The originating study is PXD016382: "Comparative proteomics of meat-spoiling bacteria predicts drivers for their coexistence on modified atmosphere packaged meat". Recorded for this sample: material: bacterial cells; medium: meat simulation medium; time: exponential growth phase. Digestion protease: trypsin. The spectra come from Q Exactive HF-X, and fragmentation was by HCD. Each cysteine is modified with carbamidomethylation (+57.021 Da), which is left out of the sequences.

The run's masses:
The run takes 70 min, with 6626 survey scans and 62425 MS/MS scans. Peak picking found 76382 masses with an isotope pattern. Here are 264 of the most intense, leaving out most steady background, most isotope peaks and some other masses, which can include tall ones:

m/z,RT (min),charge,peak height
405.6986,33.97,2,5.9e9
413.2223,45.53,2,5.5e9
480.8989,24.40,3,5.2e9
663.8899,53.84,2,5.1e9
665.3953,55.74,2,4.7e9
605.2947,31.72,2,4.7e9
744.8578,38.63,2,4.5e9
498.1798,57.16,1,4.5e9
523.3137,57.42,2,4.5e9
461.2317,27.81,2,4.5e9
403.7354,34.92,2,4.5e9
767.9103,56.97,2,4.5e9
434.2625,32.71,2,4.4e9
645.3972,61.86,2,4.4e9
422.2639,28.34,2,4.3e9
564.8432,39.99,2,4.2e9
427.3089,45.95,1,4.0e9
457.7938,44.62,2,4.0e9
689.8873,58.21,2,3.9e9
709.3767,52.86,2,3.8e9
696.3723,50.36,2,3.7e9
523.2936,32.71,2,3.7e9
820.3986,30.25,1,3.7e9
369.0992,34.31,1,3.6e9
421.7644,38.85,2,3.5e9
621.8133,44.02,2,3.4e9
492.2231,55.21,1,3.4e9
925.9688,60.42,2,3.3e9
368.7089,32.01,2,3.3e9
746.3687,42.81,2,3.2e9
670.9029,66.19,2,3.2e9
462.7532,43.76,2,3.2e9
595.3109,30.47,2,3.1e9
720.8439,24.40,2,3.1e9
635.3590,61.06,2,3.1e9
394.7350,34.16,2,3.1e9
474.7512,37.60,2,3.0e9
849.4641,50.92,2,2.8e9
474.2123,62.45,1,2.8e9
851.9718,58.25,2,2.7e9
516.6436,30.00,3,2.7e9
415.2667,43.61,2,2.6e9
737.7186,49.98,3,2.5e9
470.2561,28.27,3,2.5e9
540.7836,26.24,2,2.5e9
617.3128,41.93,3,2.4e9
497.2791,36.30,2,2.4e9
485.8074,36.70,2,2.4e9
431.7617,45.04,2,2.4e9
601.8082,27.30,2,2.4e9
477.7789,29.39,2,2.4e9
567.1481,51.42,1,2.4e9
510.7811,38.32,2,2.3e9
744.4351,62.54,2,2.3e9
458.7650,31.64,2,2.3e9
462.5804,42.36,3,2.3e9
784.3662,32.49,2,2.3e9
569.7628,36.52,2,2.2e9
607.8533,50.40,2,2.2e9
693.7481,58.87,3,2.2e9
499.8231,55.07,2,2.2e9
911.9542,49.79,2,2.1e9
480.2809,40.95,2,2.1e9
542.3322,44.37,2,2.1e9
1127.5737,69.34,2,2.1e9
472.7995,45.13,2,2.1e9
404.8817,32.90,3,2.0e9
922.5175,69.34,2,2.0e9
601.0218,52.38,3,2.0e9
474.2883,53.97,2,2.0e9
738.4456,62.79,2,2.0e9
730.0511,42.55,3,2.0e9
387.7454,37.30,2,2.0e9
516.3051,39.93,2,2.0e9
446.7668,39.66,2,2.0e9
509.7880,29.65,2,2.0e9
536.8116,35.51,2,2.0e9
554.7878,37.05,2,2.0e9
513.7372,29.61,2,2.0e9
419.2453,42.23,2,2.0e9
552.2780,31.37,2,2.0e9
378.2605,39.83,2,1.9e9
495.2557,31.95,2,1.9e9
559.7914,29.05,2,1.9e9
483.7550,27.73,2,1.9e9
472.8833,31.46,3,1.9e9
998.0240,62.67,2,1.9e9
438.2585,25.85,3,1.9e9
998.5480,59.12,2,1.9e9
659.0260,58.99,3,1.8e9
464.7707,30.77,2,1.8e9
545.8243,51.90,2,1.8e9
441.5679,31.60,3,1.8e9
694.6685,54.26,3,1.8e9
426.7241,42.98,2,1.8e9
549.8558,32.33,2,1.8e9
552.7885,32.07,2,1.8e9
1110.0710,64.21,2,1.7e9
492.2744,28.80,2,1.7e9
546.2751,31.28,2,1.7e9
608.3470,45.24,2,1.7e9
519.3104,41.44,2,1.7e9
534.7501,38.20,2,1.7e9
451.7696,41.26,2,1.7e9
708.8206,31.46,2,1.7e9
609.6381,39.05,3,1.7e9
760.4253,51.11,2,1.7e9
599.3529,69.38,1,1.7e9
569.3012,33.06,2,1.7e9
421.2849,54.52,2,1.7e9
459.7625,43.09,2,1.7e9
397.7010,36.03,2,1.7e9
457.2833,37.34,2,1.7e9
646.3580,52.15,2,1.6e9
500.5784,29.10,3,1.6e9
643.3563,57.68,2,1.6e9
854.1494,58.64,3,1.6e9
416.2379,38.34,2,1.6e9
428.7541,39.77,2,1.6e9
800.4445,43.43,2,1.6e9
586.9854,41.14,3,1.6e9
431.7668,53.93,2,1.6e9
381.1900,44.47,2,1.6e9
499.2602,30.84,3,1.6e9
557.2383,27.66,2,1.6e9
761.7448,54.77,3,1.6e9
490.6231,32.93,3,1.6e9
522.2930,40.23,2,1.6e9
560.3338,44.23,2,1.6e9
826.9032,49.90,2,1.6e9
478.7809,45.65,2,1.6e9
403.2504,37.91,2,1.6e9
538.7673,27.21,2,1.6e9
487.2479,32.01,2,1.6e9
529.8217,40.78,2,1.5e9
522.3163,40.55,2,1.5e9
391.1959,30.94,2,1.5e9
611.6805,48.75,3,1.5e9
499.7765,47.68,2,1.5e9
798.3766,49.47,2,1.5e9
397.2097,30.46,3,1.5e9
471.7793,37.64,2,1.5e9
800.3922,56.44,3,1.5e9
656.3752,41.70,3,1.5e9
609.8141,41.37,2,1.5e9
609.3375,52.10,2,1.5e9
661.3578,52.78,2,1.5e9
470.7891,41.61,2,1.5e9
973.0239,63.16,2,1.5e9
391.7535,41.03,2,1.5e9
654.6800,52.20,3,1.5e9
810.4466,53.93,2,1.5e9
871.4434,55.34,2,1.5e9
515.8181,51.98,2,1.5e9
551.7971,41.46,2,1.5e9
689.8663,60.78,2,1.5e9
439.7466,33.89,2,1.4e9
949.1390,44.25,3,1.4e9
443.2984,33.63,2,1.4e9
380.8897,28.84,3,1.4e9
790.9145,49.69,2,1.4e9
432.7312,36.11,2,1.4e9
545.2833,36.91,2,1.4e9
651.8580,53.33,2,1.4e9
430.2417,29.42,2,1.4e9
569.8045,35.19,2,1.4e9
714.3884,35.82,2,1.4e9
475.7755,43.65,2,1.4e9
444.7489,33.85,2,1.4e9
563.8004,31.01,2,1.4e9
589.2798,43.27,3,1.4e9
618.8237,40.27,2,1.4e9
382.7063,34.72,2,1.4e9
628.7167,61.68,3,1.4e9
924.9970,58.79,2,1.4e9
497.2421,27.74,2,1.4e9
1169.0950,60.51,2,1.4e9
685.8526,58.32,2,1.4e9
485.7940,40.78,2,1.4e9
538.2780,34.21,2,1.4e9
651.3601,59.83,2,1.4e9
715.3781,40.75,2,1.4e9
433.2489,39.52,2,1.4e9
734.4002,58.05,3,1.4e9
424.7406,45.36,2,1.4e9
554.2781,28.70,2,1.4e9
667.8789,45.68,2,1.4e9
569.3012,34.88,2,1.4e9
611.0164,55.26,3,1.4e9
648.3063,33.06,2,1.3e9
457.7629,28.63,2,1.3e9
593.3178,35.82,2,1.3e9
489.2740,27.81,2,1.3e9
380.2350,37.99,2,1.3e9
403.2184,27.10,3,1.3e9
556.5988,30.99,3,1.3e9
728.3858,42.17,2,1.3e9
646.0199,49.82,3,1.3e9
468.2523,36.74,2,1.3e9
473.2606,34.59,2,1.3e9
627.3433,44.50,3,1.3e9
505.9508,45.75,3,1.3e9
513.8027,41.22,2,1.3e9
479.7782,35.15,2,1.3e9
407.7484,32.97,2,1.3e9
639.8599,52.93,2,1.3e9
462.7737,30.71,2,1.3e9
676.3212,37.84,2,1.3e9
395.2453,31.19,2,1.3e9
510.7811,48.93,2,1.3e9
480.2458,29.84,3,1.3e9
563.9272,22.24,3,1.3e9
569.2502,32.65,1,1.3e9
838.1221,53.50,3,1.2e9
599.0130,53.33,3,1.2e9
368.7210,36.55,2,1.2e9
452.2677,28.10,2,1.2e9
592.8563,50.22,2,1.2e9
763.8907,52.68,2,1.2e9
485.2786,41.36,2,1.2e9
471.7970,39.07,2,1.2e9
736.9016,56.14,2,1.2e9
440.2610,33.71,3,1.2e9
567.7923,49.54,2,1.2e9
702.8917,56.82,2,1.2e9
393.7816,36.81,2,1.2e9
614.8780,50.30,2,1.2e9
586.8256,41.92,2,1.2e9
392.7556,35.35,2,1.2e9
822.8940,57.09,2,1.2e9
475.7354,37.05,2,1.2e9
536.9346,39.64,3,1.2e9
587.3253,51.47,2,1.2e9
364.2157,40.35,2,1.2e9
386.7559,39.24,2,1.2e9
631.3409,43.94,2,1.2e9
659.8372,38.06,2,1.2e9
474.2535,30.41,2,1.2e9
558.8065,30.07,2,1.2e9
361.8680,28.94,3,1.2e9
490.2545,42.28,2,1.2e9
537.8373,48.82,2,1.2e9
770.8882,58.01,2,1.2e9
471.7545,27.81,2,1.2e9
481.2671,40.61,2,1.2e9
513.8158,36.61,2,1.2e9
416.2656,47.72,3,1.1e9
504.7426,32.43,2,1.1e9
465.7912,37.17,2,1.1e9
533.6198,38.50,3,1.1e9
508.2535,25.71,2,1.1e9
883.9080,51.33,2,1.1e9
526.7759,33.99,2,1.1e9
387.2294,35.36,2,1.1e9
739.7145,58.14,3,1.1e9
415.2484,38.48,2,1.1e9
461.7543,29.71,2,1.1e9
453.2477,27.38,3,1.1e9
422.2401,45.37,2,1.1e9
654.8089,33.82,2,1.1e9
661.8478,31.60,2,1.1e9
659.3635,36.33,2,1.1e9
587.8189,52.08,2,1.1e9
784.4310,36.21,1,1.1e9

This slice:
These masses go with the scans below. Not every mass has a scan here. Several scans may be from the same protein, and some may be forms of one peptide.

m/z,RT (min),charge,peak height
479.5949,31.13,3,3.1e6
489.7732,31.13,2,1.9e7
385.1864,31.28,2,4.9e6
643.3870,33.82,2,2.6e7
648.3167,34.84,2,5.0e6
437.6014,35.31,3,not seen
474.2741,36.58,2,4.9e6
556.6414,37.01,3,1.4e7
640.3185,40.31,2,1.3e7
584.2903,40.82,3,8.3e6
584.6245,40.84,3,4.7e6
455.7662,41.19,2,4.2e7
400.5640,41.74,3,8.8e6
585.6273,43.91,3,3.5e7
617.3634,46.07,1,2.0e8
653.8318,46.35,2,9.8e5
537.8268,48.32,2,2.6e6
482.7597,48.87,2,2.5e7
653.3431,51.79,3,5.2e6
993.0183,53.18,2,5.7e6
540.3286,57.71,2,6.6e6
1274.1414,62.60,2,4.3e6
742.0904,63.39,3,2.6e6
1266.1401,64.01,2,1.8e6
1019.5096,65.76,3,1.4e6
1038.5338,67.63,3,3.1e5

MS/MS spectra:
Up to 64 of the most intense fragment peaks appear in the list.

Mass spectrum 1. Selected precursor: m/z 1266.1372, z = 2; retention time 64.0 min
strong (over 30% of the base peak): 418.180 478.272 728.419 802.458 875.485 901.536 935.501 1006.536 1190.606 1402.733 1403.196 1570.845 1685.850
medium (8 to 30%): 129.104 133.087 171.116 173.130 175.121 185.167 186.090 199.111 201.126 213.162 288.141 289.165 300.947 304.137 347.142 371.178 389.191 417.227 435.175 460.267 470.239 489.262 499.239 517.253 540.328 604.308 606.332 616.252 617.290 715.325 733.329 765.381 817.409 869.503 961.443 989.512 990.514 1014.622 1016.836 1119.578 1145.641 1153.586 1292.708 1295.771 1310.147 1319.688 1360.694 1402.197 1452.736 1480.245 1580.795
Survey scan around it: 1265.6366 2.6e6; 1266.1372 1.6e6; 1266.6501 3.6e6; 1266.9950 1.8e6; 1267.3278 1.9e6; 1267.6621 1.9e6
Fragment ions: 175.121 (y1), 289.165 (y2), 347.142 (b3), 417.227 (y3), 418.180 (b4), 499.239 (b5-H2O), 517.253 (b5), 728.419 (y6), 733.329 (b7), 875.485 (y7), 961.443 (b9), 990.514 (y8), 1190.606 (y10), 1360.694 (y12), 1570.845 (y14)
What it could be:
1. TMNAVSEIDPLGIAEDFPTLQNR - 90%

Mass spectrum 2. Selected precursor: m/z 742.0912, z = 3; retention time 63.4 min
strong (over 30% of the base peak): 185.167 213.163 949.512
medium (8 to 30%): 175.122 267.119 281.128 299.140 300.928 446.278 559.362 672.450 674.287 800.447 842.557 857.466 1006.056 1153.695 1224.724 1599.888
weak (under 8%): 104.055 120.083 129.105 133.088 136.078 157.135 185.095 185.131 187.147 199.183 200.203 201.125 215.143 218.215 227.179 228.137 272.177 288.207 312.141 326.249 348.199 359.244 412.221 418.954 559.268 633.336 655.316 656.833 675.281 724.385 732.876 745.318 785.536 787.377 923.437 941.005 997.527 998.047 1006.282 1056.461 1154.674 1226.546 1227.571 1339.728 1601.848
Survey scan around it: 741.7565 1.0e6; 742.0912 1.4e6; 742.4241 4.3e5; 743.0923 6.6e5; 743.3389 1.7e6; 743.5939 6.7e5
Fragment ions: no ion series assigned
What it could be: unknown

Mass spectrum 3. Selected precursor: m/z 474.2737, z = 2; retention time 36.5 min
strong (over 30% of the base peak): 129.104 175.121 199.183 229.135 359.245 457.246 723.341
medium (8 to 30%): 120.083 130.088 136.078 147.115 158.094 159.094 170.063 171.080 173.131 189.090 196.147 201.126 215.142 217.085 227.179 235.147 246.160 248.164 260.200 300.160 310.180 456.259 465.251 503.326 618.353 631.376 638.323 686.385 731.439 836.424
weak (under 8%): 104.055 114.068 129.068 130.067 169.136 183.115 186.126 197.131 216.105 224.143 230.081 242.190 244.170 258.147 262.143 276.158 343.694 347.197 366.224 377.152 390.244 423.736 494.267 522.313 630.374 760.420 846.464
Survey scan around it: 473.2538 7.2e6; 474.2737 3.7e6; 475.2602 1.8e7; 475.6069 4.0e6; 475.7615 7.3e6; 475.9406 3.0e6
Fragment ions: 104.055 (imm. M), 129.104 (y1-H2O), 130.088 (y1-NH3), 147.115 (y1), 189.090 (a2), 217.085 (b2), 242.190 (y2-H2O), 260.200 (y2)
What it could be:
1. SEMVGALLK - 20%
2. KNSKIDSR - 5%
3. none of these - 75%
Likely co-fragmented peptide: IINDFAEK, 2+, precursor 475.26. Ions: 227.179 (b2), 276.158 (y2), 347.197 (y3), 494.267 (y4), 723.341 (y6), 836.424 (y7)

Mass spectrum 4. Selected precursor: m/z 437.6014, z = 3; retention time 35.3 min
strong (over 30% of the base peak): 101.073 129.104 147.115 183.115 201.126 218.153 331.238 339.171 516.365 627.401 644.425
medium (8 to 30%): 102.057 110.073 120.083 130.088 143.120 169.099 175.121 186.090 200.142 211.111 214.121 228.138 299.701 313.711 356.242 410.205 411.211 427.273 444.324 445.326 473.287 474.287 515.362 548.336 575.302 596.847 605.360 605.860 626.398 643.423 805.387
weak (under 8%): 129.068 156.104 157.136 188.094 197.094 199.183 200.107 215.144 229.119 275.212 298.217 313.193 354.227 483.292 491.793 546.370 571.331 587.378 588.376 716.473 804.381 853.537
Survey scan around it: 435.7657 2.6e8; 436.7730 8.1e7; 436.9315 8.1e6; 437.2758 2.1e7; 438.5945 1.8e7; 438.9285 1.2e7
Fragment ions: 110.073 (imm. H), 129.104 (y1-H2O), 130.088 (y1-NH3), 147.115 (y1), 183.115 (b2-H2O), 200.142 (y2-H2O), 201.126 (b2), 218.153 (y2), 298.217 (int ILA), 331.238 (y3), 444.324 (y4), 491.793 (y9++)
What it could be:
1. TVKTHVSNILAK - 90%

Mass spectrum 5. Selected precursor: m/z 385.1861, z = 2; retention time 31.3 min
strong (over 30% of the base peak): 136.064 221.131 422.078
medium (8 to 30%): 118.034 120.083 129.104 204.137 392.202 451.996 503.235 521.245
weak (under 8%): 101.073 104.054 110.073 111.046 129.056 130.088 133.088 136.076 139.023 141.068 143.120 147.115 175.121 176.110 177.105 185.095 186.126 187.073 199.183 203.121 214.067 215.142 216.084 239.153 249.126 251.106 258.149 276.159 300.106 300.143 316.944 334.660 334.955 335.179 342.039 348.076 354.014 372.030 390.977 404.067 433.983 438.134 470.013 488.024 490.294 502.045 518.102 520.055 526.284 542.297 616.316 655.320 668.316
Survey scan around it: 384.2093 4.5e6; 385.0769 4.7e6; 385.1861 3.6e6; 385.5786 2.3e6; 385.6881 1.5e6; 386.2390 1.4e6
Fragment ions: 104.054 (imm. M), 120.083 (imm. F), 129.104 (y1-H2O), 130.088 (y1-NH3), 147.115 (y1), 186.126 (y2-H2O), 204.137 (y2), 221.131 (a2), 249.126 (b2), 334.660 (y6++), 335.179 (y3), 392.202 (y4), 503.235 (y5-H2O), 521.245 (y5), 668.316 (y6)
What it could be:
1. TFEGMGK - 99%

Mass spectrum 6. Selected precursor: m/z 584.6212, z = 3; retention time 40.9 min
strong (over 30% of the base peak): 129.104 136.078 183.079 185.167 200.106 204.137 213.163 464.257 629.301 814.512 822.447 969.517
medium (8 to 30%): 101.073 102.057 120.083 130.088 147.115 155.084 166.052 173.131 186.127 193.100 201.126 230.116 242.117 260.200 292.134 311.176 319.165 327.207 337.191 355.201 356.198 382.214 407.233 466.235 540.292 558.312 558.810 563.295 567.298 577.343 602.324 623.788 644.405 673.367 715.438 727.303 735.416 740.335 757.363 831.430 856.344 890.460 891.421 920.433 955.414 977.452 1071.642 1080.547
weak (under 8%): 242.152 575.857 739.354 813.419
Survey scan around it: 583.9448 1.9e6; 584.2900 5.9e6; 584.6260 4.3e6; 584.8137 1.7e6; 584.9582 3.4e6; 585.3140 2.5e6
Fragment ions: 101.073 (imm. Q), 102.057 (imm. E), 120.083 (imm. F), 129.104 (y1-H2O), 130.088 (y1-NH3), 136.078 (imm. Y), 147.115 (y1), 186.127 (y2-H2O), 204.137 (y2), 230.116 (int ATG), 319.165 (y3), 466.235 (y4), 602.324 (b6), 629.301 (y5), 673.367 (b7), 739.354 (y6-H2O), 740.335 (y6-NH3), 757.363 (y6), 813.419 (b9-H2O), 831.430 (b9), 920.433 (y7), 977.452 (y8)
What it could be:
1. KSGISEATGYQYFDGK isolated at M+1 - 99%

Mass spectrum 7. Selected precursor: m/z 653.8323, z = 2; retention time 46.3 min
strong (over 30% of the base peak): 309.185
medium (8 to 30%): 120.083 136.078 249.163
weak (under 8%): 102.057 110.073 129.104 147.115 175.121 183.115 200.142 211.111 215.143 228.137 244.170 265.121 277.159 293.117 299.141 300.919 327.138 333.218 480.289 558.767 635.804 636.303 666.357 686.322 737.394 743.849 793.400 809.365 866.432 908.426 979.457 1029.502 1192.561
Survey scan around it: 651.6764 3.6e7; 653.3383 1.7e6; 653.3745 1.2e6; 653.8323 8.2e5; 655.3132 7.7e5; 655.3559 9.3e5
Fragment ions: 102.057 (imm. E), 120.083 (imm. F), 129.104 (y1-H2O), 136.078 (imm. Y), 147.115 (y1), 249.163 (a2), 277.159 (b2), 333.218 (y3), 480.289 (y4), 666.357 (y6), 737.394 (y7), 866.432 (y8), 1029.502 (y9), 1192.561 (y10)
What it could be:
1. LYYEAGEFSVK isolated at M+1 - 99%

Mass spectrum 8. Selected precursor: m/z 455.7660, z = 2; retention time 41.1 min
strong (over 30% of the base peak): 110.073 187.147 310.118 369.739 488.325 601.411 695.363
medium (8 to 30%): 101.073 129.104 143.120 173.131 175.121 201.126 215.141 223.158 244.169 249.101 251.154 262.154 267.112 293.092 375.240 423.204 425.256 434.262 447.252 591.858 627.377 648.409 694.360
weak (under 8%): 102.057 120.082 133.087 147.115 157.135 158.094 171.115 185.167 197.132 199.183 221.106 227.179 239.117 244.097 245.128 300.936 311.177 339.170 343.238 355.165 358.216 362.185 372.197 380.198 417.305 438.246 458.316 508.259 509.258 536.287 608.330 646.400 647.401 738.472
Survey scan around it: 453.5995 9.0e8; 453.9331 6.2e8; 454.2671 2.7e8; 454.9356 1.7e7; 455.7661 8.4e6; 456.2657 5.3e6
Fragment ions: no ion series assigned
What it could be: not identified

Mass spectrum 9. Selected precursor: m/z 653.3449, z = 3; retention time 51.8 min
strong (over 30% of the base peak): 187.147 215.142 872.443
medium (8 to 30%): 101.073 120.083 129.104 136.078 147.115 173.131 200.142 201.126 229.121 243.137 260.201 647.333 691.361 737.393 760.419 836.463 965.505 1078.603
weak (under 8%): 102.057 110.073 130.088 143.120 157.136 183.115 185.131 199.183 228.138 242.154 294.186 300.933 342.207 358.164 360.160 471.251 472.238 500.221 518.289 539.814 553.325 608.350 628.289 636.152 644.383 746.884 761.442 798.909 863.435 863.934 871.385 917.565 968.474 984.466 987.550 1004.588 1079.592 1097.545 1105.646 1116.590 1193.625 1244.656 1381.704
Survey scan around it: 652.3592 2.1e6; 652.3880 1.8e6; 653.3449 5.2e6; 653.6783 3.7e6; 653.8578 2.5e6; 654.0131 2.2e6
Fragment ions: 101.073 (imm. Q), 102.057 (imm. E), 110.073 (imm. H), 120.083 (imm. F), 129.104 (y1-H2O), 130.088 (y1-NH3), 147.115 (y1), 187.147 (a2), 200.142 (int NL-CO), 215.142 (b2), 228.138 (int NL), 243.137 (int IE), 260.201 (y2), 518.289 (y4), 647.333 (y5), 691.361 (y11++), 746.884 (y12-NH3++), 760.419 (y6), 798.909 (y13++), 863.435 (y14-H2O++), 863.934 (y14-NH3++), 872.443 (y14++), 987.550 (y8), 1116.590 (y9), 1244.656 (y10), 1381.704 (y11)
What it could be:
1. TLFSQHQENLIEEELK - 99%
Likely co-fragmented peptide: LDLEVEANYIK, 2+, precursor 653.86. Ions: 229.121 (b2), 342.207 (b3), 471.251 (b4), 608.350 (y5), 737.393 (y6), 836.463 (y7), 965.505 (y8), 1193.625 (y10)

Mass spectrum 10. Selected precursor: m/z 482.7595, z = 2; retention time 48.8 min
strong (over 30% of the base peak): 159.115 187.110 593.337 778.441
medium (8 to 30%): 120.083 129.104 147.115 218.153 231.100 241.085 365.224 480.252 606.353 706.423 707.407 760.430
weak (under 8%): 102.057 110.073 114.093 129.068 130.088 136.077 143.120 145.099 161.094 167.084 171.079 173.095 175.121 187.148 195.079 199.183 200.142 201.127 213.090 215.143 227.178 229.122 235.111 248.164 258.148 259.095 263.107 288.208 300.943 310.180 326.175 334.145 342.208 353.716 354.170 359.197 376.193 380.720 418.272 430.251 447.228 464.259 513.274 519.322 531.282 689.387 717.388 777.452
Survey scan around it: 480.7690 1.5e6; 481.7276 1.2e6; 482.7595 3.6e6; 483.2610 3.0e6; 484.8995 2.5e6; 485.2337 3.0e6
Fragment ions: 102.057 (a1), 120.083 (imm. F), 129.104 (y1-H2O), 130.088 (y1-NH3), 147.115 (y1), 200.142 (y2-H2O), 201.127 (y2-NH3), 218.153 (y2), 231.100 (a2), 241.085 (b2-H2O), 259.095 (b2), 334.145 (int DFA), 342.208 (int ILD), 353.716 (y6++), 354.170 (b3-H2O), 365.224 (y3), 376.193 (int LDF), 447.228 (int LDFA), 480.252 (y4), 593.337 (y5), 706.423 (y6)
What it could be:
1. EEILDFAK - 99%

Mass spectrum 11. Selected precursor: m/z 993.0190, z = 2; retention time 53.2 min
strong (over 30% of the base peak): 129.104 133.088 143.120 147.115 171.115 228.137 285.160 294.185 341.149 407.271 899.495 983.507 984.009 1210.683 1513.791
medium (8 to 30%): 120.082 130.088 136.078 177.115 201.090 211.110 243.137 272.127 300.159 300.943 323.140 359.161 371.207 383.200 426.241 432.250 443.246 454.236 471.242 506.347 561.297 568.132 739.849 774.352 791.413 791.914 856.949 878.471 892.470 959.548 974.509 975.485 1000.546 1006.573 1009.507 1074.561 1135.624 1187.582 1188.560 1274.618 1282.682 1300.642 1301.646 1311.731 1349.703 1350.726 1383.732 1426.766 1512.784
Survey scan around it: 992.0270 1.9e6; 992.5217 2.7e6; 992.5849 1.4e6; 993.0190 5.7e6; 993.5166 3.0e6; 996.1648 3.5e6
Fragment ions: 129.104 (y1-H2O), 130.088 (y1-NH3), 147.115 (y1), 211.110 (b2-NH3), 228.137 (b2), 285.160 (b3), 300.159 (int GIE), 432.250 (y4), 443.246 (a4), 471.242 (b4), 561.297 (y5), 774.352 (b7), 899.495 (y9), 983.507 (precursor-H2O++), 984.009 (precursor-NH3++), 1000.546 (y10), 1210.683 (y12), 1311.731 (y13), 1426.766 (y14), 1513.791 (y15)
What it could be:
1. VQGWSDTPLTPAGIEGVEK isolated at M+1 - 99%
Likely co-fragmented peptide: EAASIETFEKENEVLFK, 2+, precursor 992.50. Ions: 201.090 (b2), 272.127 (b3), 294.185 (y2), 359.161 (b4), 407.271 (y3), 878.471 (y7), 1006.573 (y8), 1282.682 (y10), 1383.732 (y11), 1512.784 (y12)

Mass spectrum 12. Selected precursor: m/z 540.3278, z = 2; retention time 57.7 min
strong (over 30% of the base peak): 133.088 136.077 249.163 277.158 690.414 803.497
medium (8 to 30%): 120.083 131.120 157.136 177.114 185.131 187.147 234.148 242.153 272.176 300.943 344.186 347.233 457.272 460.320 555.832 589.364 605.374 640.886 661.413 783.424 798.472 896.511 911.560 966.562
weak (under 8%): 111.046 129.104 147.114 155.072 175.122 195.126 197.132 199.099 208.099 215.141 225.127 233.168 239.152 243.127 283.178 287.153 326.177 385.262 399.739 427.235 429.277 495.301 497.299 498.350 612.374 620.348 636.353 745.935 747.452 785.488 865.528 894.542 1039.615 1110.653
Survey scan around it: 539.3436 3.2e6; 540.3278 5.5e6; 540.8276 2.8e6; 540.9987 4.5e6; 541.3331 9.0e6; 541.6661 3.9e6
Fragment ions: 129.104 (y1-H2O), 136.077 (imm. Y), 147.114 (y1), 187.147 (int LT-CO), 197.132 (int LT-H2O), 215.141 (int LT), 234.148 (y2), 249.163 (a2), 277.158 (b2), 326.177 (int LTE-H2O), 344.186 (int LTE), 347.233 (y3), 457.272 (int LTEL), 460.320 (y4), 589.364 (y5), 690.414 (y6), 785.488 (y7-H2O), 803.497 (y7), 966.562 (y8)
What it could be:
1. LYLTELLSK - 99%
Likely co-fragmented peptide: LQVGLAQLHYLLPR, 3+, precursor 541.00. Ions: 175.122 (y1), 242.153 (b2), 272.176 (y2), 385.262 (y3), 661.413 (y5), 798.472 (y6), 911.560 (y7), 1039.615 (y8), 1110.653 (y9)

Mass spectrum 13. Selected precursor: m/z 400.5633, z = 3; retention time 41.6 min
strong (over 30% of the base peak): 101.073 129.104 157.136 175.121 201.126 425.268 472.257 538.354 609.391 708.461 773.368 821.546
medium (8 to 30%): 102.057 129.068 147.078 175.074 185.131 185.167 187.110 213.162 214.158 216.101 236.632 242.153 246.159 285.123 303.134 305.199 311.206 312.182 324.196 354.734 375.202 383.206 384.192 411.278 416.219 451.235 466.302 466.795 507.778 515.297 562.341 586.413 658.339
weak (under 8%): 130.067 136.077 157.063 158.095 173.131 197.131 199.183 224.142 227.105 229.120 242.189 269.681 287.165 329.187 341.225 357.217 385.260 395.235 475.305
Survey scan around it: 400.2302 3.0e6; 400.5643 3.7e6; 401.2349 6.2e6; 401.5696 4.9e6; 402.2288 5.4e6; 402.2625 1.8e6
Fragment ions: 102.057 (imm. E), 157.136 (a2), 158.095 (y1-NH3), 175.121 (y1), 185.131 (b2), 236.632 (y4++), 246.159 (y2), 357.217 (int LKD), 375.202 (y3), 451.235 (y7++), 472.257 (y4), 507.778 (y8++), 658.339 (y5), 773.368 (y6)
What it could be:
1. AILKDWPEAR isolated at M+1 - 99%

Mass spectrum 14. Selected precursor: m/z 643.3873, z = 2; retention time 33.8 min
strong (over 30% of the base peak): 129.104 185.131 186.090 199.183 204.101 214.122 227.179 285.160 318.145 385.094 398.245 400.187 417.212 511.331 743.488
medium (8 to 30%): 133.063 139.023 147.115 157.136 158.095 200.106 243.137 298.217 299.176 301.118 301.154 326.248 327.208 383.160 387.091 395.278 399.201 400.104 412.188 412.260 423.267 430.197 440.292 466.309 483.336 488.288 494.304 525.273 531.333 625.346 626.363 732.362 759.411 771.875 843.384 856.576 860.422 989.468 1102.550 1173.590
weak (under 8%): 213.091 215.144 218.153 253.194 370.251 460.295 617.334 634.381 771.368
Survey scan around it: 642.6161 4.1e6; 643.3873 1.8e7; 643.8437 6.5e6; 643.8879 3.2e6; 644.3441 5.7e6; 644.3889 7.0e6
Fragment ions: 129.104 (y1-H2O), 147.115 (y1), 213.091 (b2-H2O), 412.188 (b4-H2O), 430.197 (b4), 460.295 (y4), 525.273 (b5-H2O), 531.333 (y5), 634.381 (precursor-H2O++), 743.488 (y7), 856.576 (y8)
What it could be:
1. ETAQIVLAANKK - 90%
Likely co-fragmented peptide: IALEQDEAAQAK, 2+, precursor 643.84. Ions: 185.131 (b2), 218.153 (y2), 298.217 (b3), 488.288 (y5), 617.334 (y6), 732.362 (y7), 860.422 (y8), 989.468 (y9), 1102.550 (y10), 1173.590 (y11)

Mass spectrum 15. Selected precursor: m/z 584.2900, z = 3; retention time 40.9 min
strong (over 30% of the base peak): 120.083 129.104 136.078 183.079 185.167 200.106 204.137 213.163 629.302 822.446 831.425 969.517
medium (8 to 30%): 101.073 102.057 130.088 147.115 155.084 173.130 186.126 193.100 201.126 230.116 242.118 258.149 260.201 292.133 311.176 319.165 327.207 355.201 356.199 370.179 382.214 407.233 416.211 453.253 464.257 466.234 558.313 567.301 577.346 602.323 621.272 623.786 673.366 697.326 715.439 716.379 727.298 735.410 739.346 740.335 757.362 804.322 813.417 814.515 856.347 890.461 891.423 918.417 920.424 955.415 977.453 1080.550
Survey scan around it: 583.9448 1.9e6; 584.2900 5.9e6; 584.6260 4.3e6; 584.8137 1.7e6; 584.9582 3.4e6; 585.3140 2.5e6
Fragment ions: 101.073 (imm. Q), 102.057 (imm. E), 120.083 (imm. F), 129.104 (y1-H2O), 130.088 (y1-NH3), 136.078 (imm. Y), 147.115 (y1), 186.126 (y2-H2O), 204.137 (y2), 230.116 (int ATG), 258.149 (int SGI), 319.165 (y3), 370.179 (y6-H2O++), 466.234 (y4), 602.323 (b6), 629.302 (y5), 673.366 (b7), 739.346 (y6-H2O), 740.335 (y6-NH3), 757.362 (y6), 813.417 (b9-H2O), 831.425 (b9), 920.424 (y7), 977.453 (y8)
What it could be:
1. KSGISEATGYQYFDGK - 99%
Likely co-fragmented peptide: AQFSSAIGPYK, 2+, precursor 584.81. Ions: 200.106 (b2), 407.233 (y3), 464.257 (y4), 577.346 (y5), 735.410 (y7), 822.446 (y8), 969.517 (y9)

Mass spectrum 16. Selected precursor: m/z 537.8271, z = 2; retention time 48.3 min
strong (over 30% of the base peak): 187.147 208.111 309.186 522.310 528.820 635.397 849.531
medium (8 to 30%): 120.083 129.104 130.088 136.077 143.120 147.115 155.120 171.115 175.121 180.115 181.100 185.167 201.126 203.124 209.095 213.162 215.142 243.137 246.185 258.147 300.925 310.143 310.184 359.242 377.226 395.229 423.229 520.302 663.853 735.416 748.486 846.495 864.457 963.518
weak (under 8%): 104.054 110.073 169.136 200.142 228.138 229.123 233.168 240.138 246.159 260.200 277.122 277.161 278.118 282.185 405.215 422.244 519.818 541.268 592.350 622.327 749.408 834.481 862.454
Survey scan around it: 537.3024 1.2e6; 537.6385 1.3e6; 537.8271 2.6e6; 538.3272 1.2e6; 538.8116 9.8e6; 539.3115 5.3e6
Fragment ions: 136.077 (imm. Y), 175.121 (y1), 187.147 (int TI-CO), 208.111 (b2-H2O), 209.095 (b2-NH3), 215.142 (int TI), 246.159 (y2), 310.143 (b3-NH3), 359.242 (y3), 422.244 (b4-H2O), 423.229 (b4-NH3), 522.310 (y4), 528.820 (precursor-H2O++), 635.397 (y5), 748.486 (y6), 849.531 (y7)
What it could be:
1. QPTIIYLAR - 99%

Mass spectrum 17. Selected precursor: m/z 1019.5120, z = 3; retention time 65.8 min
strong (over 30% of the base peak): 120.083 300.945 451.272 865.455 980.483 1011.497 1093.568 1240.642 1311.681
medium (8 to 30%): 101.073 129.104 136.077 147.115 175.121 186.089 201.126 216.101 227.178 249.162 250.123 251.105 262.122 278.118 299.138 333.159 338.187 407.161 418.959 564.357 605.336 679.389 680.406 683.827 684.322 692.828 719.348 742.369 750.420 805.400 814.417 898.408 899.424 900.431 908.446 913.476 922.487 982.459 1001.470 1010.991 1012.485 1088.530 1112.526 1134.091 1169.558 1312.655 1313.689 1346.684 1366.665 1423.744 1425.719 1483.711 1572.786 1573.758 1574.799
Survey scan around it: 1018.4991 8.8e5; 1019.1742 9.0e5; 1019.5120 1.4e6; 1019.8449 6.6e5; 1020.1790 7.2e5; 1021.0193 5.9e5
Fragment ions: 120.083 (imm. F), 136.077 (imm. Y), 175.121 (y1), 186.089 (int NA), 216.101 (int TGG), 227.178 (int IL), 250.123 (a2), 262.122 (int FN), 278.118 (b2), 333.159 (int FNA), 338.187 (y2), 407.161 (b3), 451.272 (y3), 564.357 (y4), 679.389 (y5), 683.827 (b13-H2O++), 684.322 (b13-NH3++), 692.828 (b13++), 742.369 (b14++), 750.420 (y6), 865.455 (y7), 898.408 (b7), 899.424 (b17-H2O++), 908.446 (b17++), 980.483 (y8), 1011.497 (b8), 1093.568 (y9), 1112.526 (b9), 1169.558 (b10), 1240.642 (y10), 1311.681 (y11), 1366.665 (b13-H2O), 1425.719 (y12), 1483.711 (b14), 1572.786 (y13)
What it could be:
1. NYEKDTFITGGTGVFNAFIDDADILYR isolated at M+1 - 99%

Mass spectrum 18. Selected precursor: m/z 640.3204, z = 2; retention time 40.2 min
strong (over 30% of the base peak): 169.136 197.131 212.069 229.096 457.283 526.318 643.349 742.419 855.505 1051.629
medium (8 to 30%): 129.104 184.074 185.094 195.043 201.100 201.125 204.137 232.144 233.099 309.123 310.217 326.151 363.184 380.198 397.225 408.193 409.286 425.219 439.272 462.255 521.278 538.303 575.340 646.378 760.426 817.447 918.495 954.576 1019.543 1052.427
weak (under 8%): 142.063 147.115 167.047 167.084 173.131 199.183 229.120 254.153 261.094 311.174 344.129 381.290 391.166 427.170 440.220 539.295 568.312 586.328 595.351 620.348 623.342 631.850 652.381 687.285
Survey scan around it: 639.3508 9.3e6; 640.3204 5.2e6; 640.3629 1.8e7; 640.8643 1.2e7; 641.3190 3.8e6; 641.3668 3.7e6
Fragment ions: 232.144 (y2), 233.099 (a2), 261.094 (b2), 344.129 (b3-H2O), 363.184 (y3), 462.255 (y4), 575.340 (y5), 646.378 (y6), 687.285 (b7-H2O), 760.426 (y7), 817.447 (y8), 918.495 (y9), 1019.543 (y10)
What it could be:
1. EMTTGNAIVMGR - 90%

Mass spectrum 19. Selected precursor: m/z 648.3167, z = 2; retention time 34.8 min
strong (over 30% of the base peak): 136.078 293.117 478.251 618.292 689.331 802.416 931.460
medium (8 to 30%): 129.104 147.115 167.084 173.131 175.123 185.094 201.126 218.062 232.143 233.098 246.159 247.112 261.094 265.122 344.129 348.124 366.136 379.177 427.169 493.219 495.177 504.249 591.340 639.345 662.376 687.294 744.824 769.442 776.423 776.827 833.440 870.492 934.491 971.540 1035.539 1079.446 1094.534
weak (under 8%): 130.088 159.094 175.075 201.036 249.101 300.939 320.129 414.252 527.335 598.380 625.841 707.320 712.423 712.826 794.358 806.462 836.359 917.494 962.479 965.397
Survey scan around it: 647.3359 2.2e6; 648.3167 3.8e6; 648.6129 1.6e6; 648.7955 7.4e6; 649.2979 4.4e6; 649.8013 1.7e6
Compared with scan 18, the neutral mass is about 15.99 Da heavier. Recurring here: that scan's b2 and y2. Shifted by that mass: scan 18's y3 to 379.177, y4 to 478.251, y5 to 591.340, y6 to 662.376, y7 to 776.423.
Fragment ions: 175.123 (y1), 232.143 (y2), 233.098 (a2), 261.094 (b2), 344.129 (b3-H2O), 379.177 (y3), 414.252 (y4-CH4SO), 478.251 (y4), 527.335 (y5-CH4SO), 591.340 (y5), 662.376 (y6), 712.423 (y7-CH4SO), 769.442 (y8-CH4SO), 776.423 (y7), 833.440 (y8), 870.492 (y9-CH4SO), 934.491 (y9), 971.540 (y10-CH4SO), 1035.539 (y10)
What it could be:
1. EMTTGNAIVM[Oxidation]GR - 99%

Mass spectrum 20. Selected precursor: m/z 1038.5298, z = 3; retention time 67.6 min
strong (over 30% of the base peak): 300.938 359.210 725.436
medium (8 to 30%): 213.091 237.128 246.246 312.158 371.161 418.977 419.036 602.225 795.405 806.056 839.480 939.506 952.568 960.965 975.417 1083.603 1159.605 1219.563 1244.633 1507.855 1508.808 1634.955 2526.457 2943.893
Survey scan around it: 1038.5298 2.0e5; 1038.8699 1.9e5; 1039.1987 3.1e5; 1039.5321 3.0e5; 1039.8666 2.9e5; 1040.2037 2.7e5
Fragment ions: no ion series assigned
What it could be: unidentified

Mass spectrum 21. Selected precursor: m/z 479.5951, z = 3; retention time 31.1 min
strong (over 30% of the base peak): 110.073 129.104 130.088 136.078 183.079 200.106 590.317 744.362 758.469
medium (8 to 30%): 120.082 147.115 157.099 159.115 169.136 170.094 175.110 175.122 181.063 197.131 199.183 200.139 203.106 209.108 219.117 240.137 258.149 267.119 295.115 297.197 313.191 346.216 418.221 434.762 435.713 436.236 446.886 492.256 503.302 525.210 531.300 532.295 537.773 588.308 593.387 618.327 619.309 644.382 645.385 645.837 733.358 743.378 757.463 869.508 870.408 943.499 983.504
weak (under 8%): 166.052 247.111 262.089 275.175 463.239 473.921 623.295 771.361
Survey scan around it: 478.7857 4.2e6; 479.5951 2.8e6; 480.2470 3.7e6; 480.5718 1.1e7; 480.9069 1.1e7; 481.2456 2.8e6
Fragment ions: 110.073 (imm. H), 175.122 (y1), 240.137 (b2-H2O), 258.149 (b2), 275.175 (b5-H2O++), 435.713 (y7++), 473.921 (precursor-NH3+++), 492.256 (y8++), 503.302 (y4), 590.317 (y10++), 618.327 (y5), 645.837 (y11-H2O++), 733.358 (y6), 983.504 (y8)
What it could be:
1. KEPVLHDDLTNR - 99%

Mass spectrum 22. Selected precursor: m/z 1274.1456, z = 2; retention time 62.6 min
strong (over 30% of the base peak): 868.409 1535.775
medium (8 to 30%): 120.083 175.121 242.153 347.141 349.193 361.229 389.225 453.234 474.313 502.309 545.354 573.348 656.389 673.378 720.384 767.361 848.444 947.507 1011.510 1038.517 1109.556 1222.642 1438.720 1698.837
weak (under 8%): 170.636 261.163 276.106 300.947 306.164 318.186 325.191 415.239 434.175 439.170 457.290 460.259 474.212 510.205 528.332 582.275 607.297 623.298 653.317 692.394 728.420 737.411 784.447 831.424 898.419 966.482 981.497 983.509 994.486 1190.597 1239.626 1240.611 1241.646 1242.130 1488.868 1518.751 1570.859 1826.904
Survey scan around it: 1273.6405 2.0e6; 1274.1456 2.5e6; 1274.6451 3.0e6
Fragment ions: 120.083 (imm. F), 175.121 (y1), 242.153 (b3), 261.163 (int LF), 276.106 (int M[Oxidation]Q), 306.164 (y2), 318.186 (int GLF), 347.141 (int AM[Oxidation]Q), 361.229 (a4), 389.225 (b4), 439.170 (int M[Oxidation]QY), 453.234 (y3), 474.313 (a5), 502.309 (b5), 510.205 (int AM[Oxidation]QY), 545.354 (a6), 573.348 (b6), 582.275 (y4), 653.317 (y5), 656.389 (b7-CH4SO), 692.394 (a7), 720.384 (b7), 767.361 (y6), 784.447 (b8-CH4SO), 831.424 (b8-NH3), 848.444 (b8), 868.409 (y7), 947.507 (b9-CH4SO), 981.497 (y8), 983.509 (a9), 994.486 (b9-NH3), 1011.510 (b9), 1038.517 (y9), 1109.556 (y10), 1222.642 (y11), 1241.646 (precursor-CH4SO++), 1438.720 (y13), 1518.751 (y14-NH3), 1535.775 (y14), 1698.837 (y15), 1826.904 (y16)
What it could be:
1. AGLFLAM[Oxidation]QYPSEIAGITNAEFMR isolated at M+1 - 90%

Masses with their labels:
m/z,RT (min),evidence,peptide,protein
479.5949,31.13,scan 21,KEPVLHDDLTNR,Response regulator transcription factor (A0AAW9JY79)
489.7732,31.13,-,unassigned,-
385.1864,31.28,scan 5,TFEGMGK,Dihydrofolate reductase (A0AAW9JY69)
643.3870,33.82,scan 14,ETAQIVLAANKK,Histidine phosphatase family protein (A0AAW9JU06)
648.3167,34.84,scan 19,EMTTGNAIVM[Oxidation]GR,Dihydrofolate reductase (A0AAW9JY69)
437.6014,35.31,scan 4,TVKTHVSNILAK,Response regulator transcription factor (A0AAW9JY79)
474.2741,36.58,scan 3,SEMVGALLK (only a guess),-
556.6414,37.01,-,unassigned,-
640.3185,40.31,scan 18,EMTTGNAIVMGR,Dihydrofolate reductase (A0AAW9JY69)
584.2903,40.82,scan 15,KSGISEATGYQYFDGK,XRE family transcriptional regulator (A0AAW9K3F9)
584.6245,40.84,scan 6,KSGISEATGYQYFDGK isolated at M+1,XRE family transcriptional regulator (A0AAW9K3F9)
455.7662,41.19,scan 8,unassigned,-
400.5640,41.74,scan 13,AILKDWPEAR isolated at M+1,Response regulator transcription factor (A0AAW9JY79)
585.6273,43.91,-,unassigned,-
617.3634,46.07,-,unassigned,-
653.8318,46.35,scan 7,LYYEAGEFSVK isolated at M+1,Histidine phosphatase family protein (A0AAW9JU06)
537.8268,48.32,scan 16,QPTIIYLAR,Histidine phosphatase family protein (A0AAW9JU06)
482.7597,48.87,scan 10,EEILDFAK,Dihydrofolate reductase (A0AAW9JY69)
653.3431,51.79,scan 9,TLFSQHQENLIEEELK,XRE family transcriptional regulator (A0AAW9K3F9)
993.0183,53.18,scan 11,VQGWSDTPLTPAGIEGVEK isolated at M+1,Histidine phosphatase family protein (A0AAW9JU06)
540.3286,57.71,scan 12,LYLTELLSK,XRE family transcriptional regulator (A0AAW9K3F9)
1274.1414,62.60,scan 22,AGLFLAM[Oxidation]QYPSEIAGITNAEFMR isolated at M+1,sufC
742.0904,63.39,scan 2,unassigned,-
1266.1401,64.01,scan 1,TMNAVSEIDPLGIAEDFPTLQNR,Histidine phosphatase family protein (A0AAW9JU06)
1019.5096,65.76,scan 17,NYEKDTFITGGTGVFNAFIDDADILYR isolated at M+1,Dihydrofolate reductase (A0AAW9JY69)
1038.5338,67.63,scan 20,unassigned,-

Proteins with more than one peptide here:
- Scans 1, 7, 11, 14 and 16: 5 peptides of Histidine phosphatase family protein (RAK27_10075, A0AAW9JU06). These scans cover residues 6-14, 26-44, 67-78, 134-156 and 209-219 of its 228 residues.
- Scans 4, 13 and 21: 3 peptides of Response regulator transcription factor (RAK27_16570, A0AAW9JY79). These scans cover residues 68-77, 141-152 and 179-190 of its 210 residues.
- Scans 5, 10, 17, 18 and 19: 4 peptides of Dihydrofolate reductase (RAK27_17775, A0AAW9JY69). These scans cover residues 33-44, 46-52 and 81-115 of its 162 residues.
- Scans 6, 9, 12 and 15: 3 peptides of XRE family transcriptional regulator (RAK27_17055, A0AAW9K3F9). These scans cover residues 23-47 and 58-73 of its 145 residues.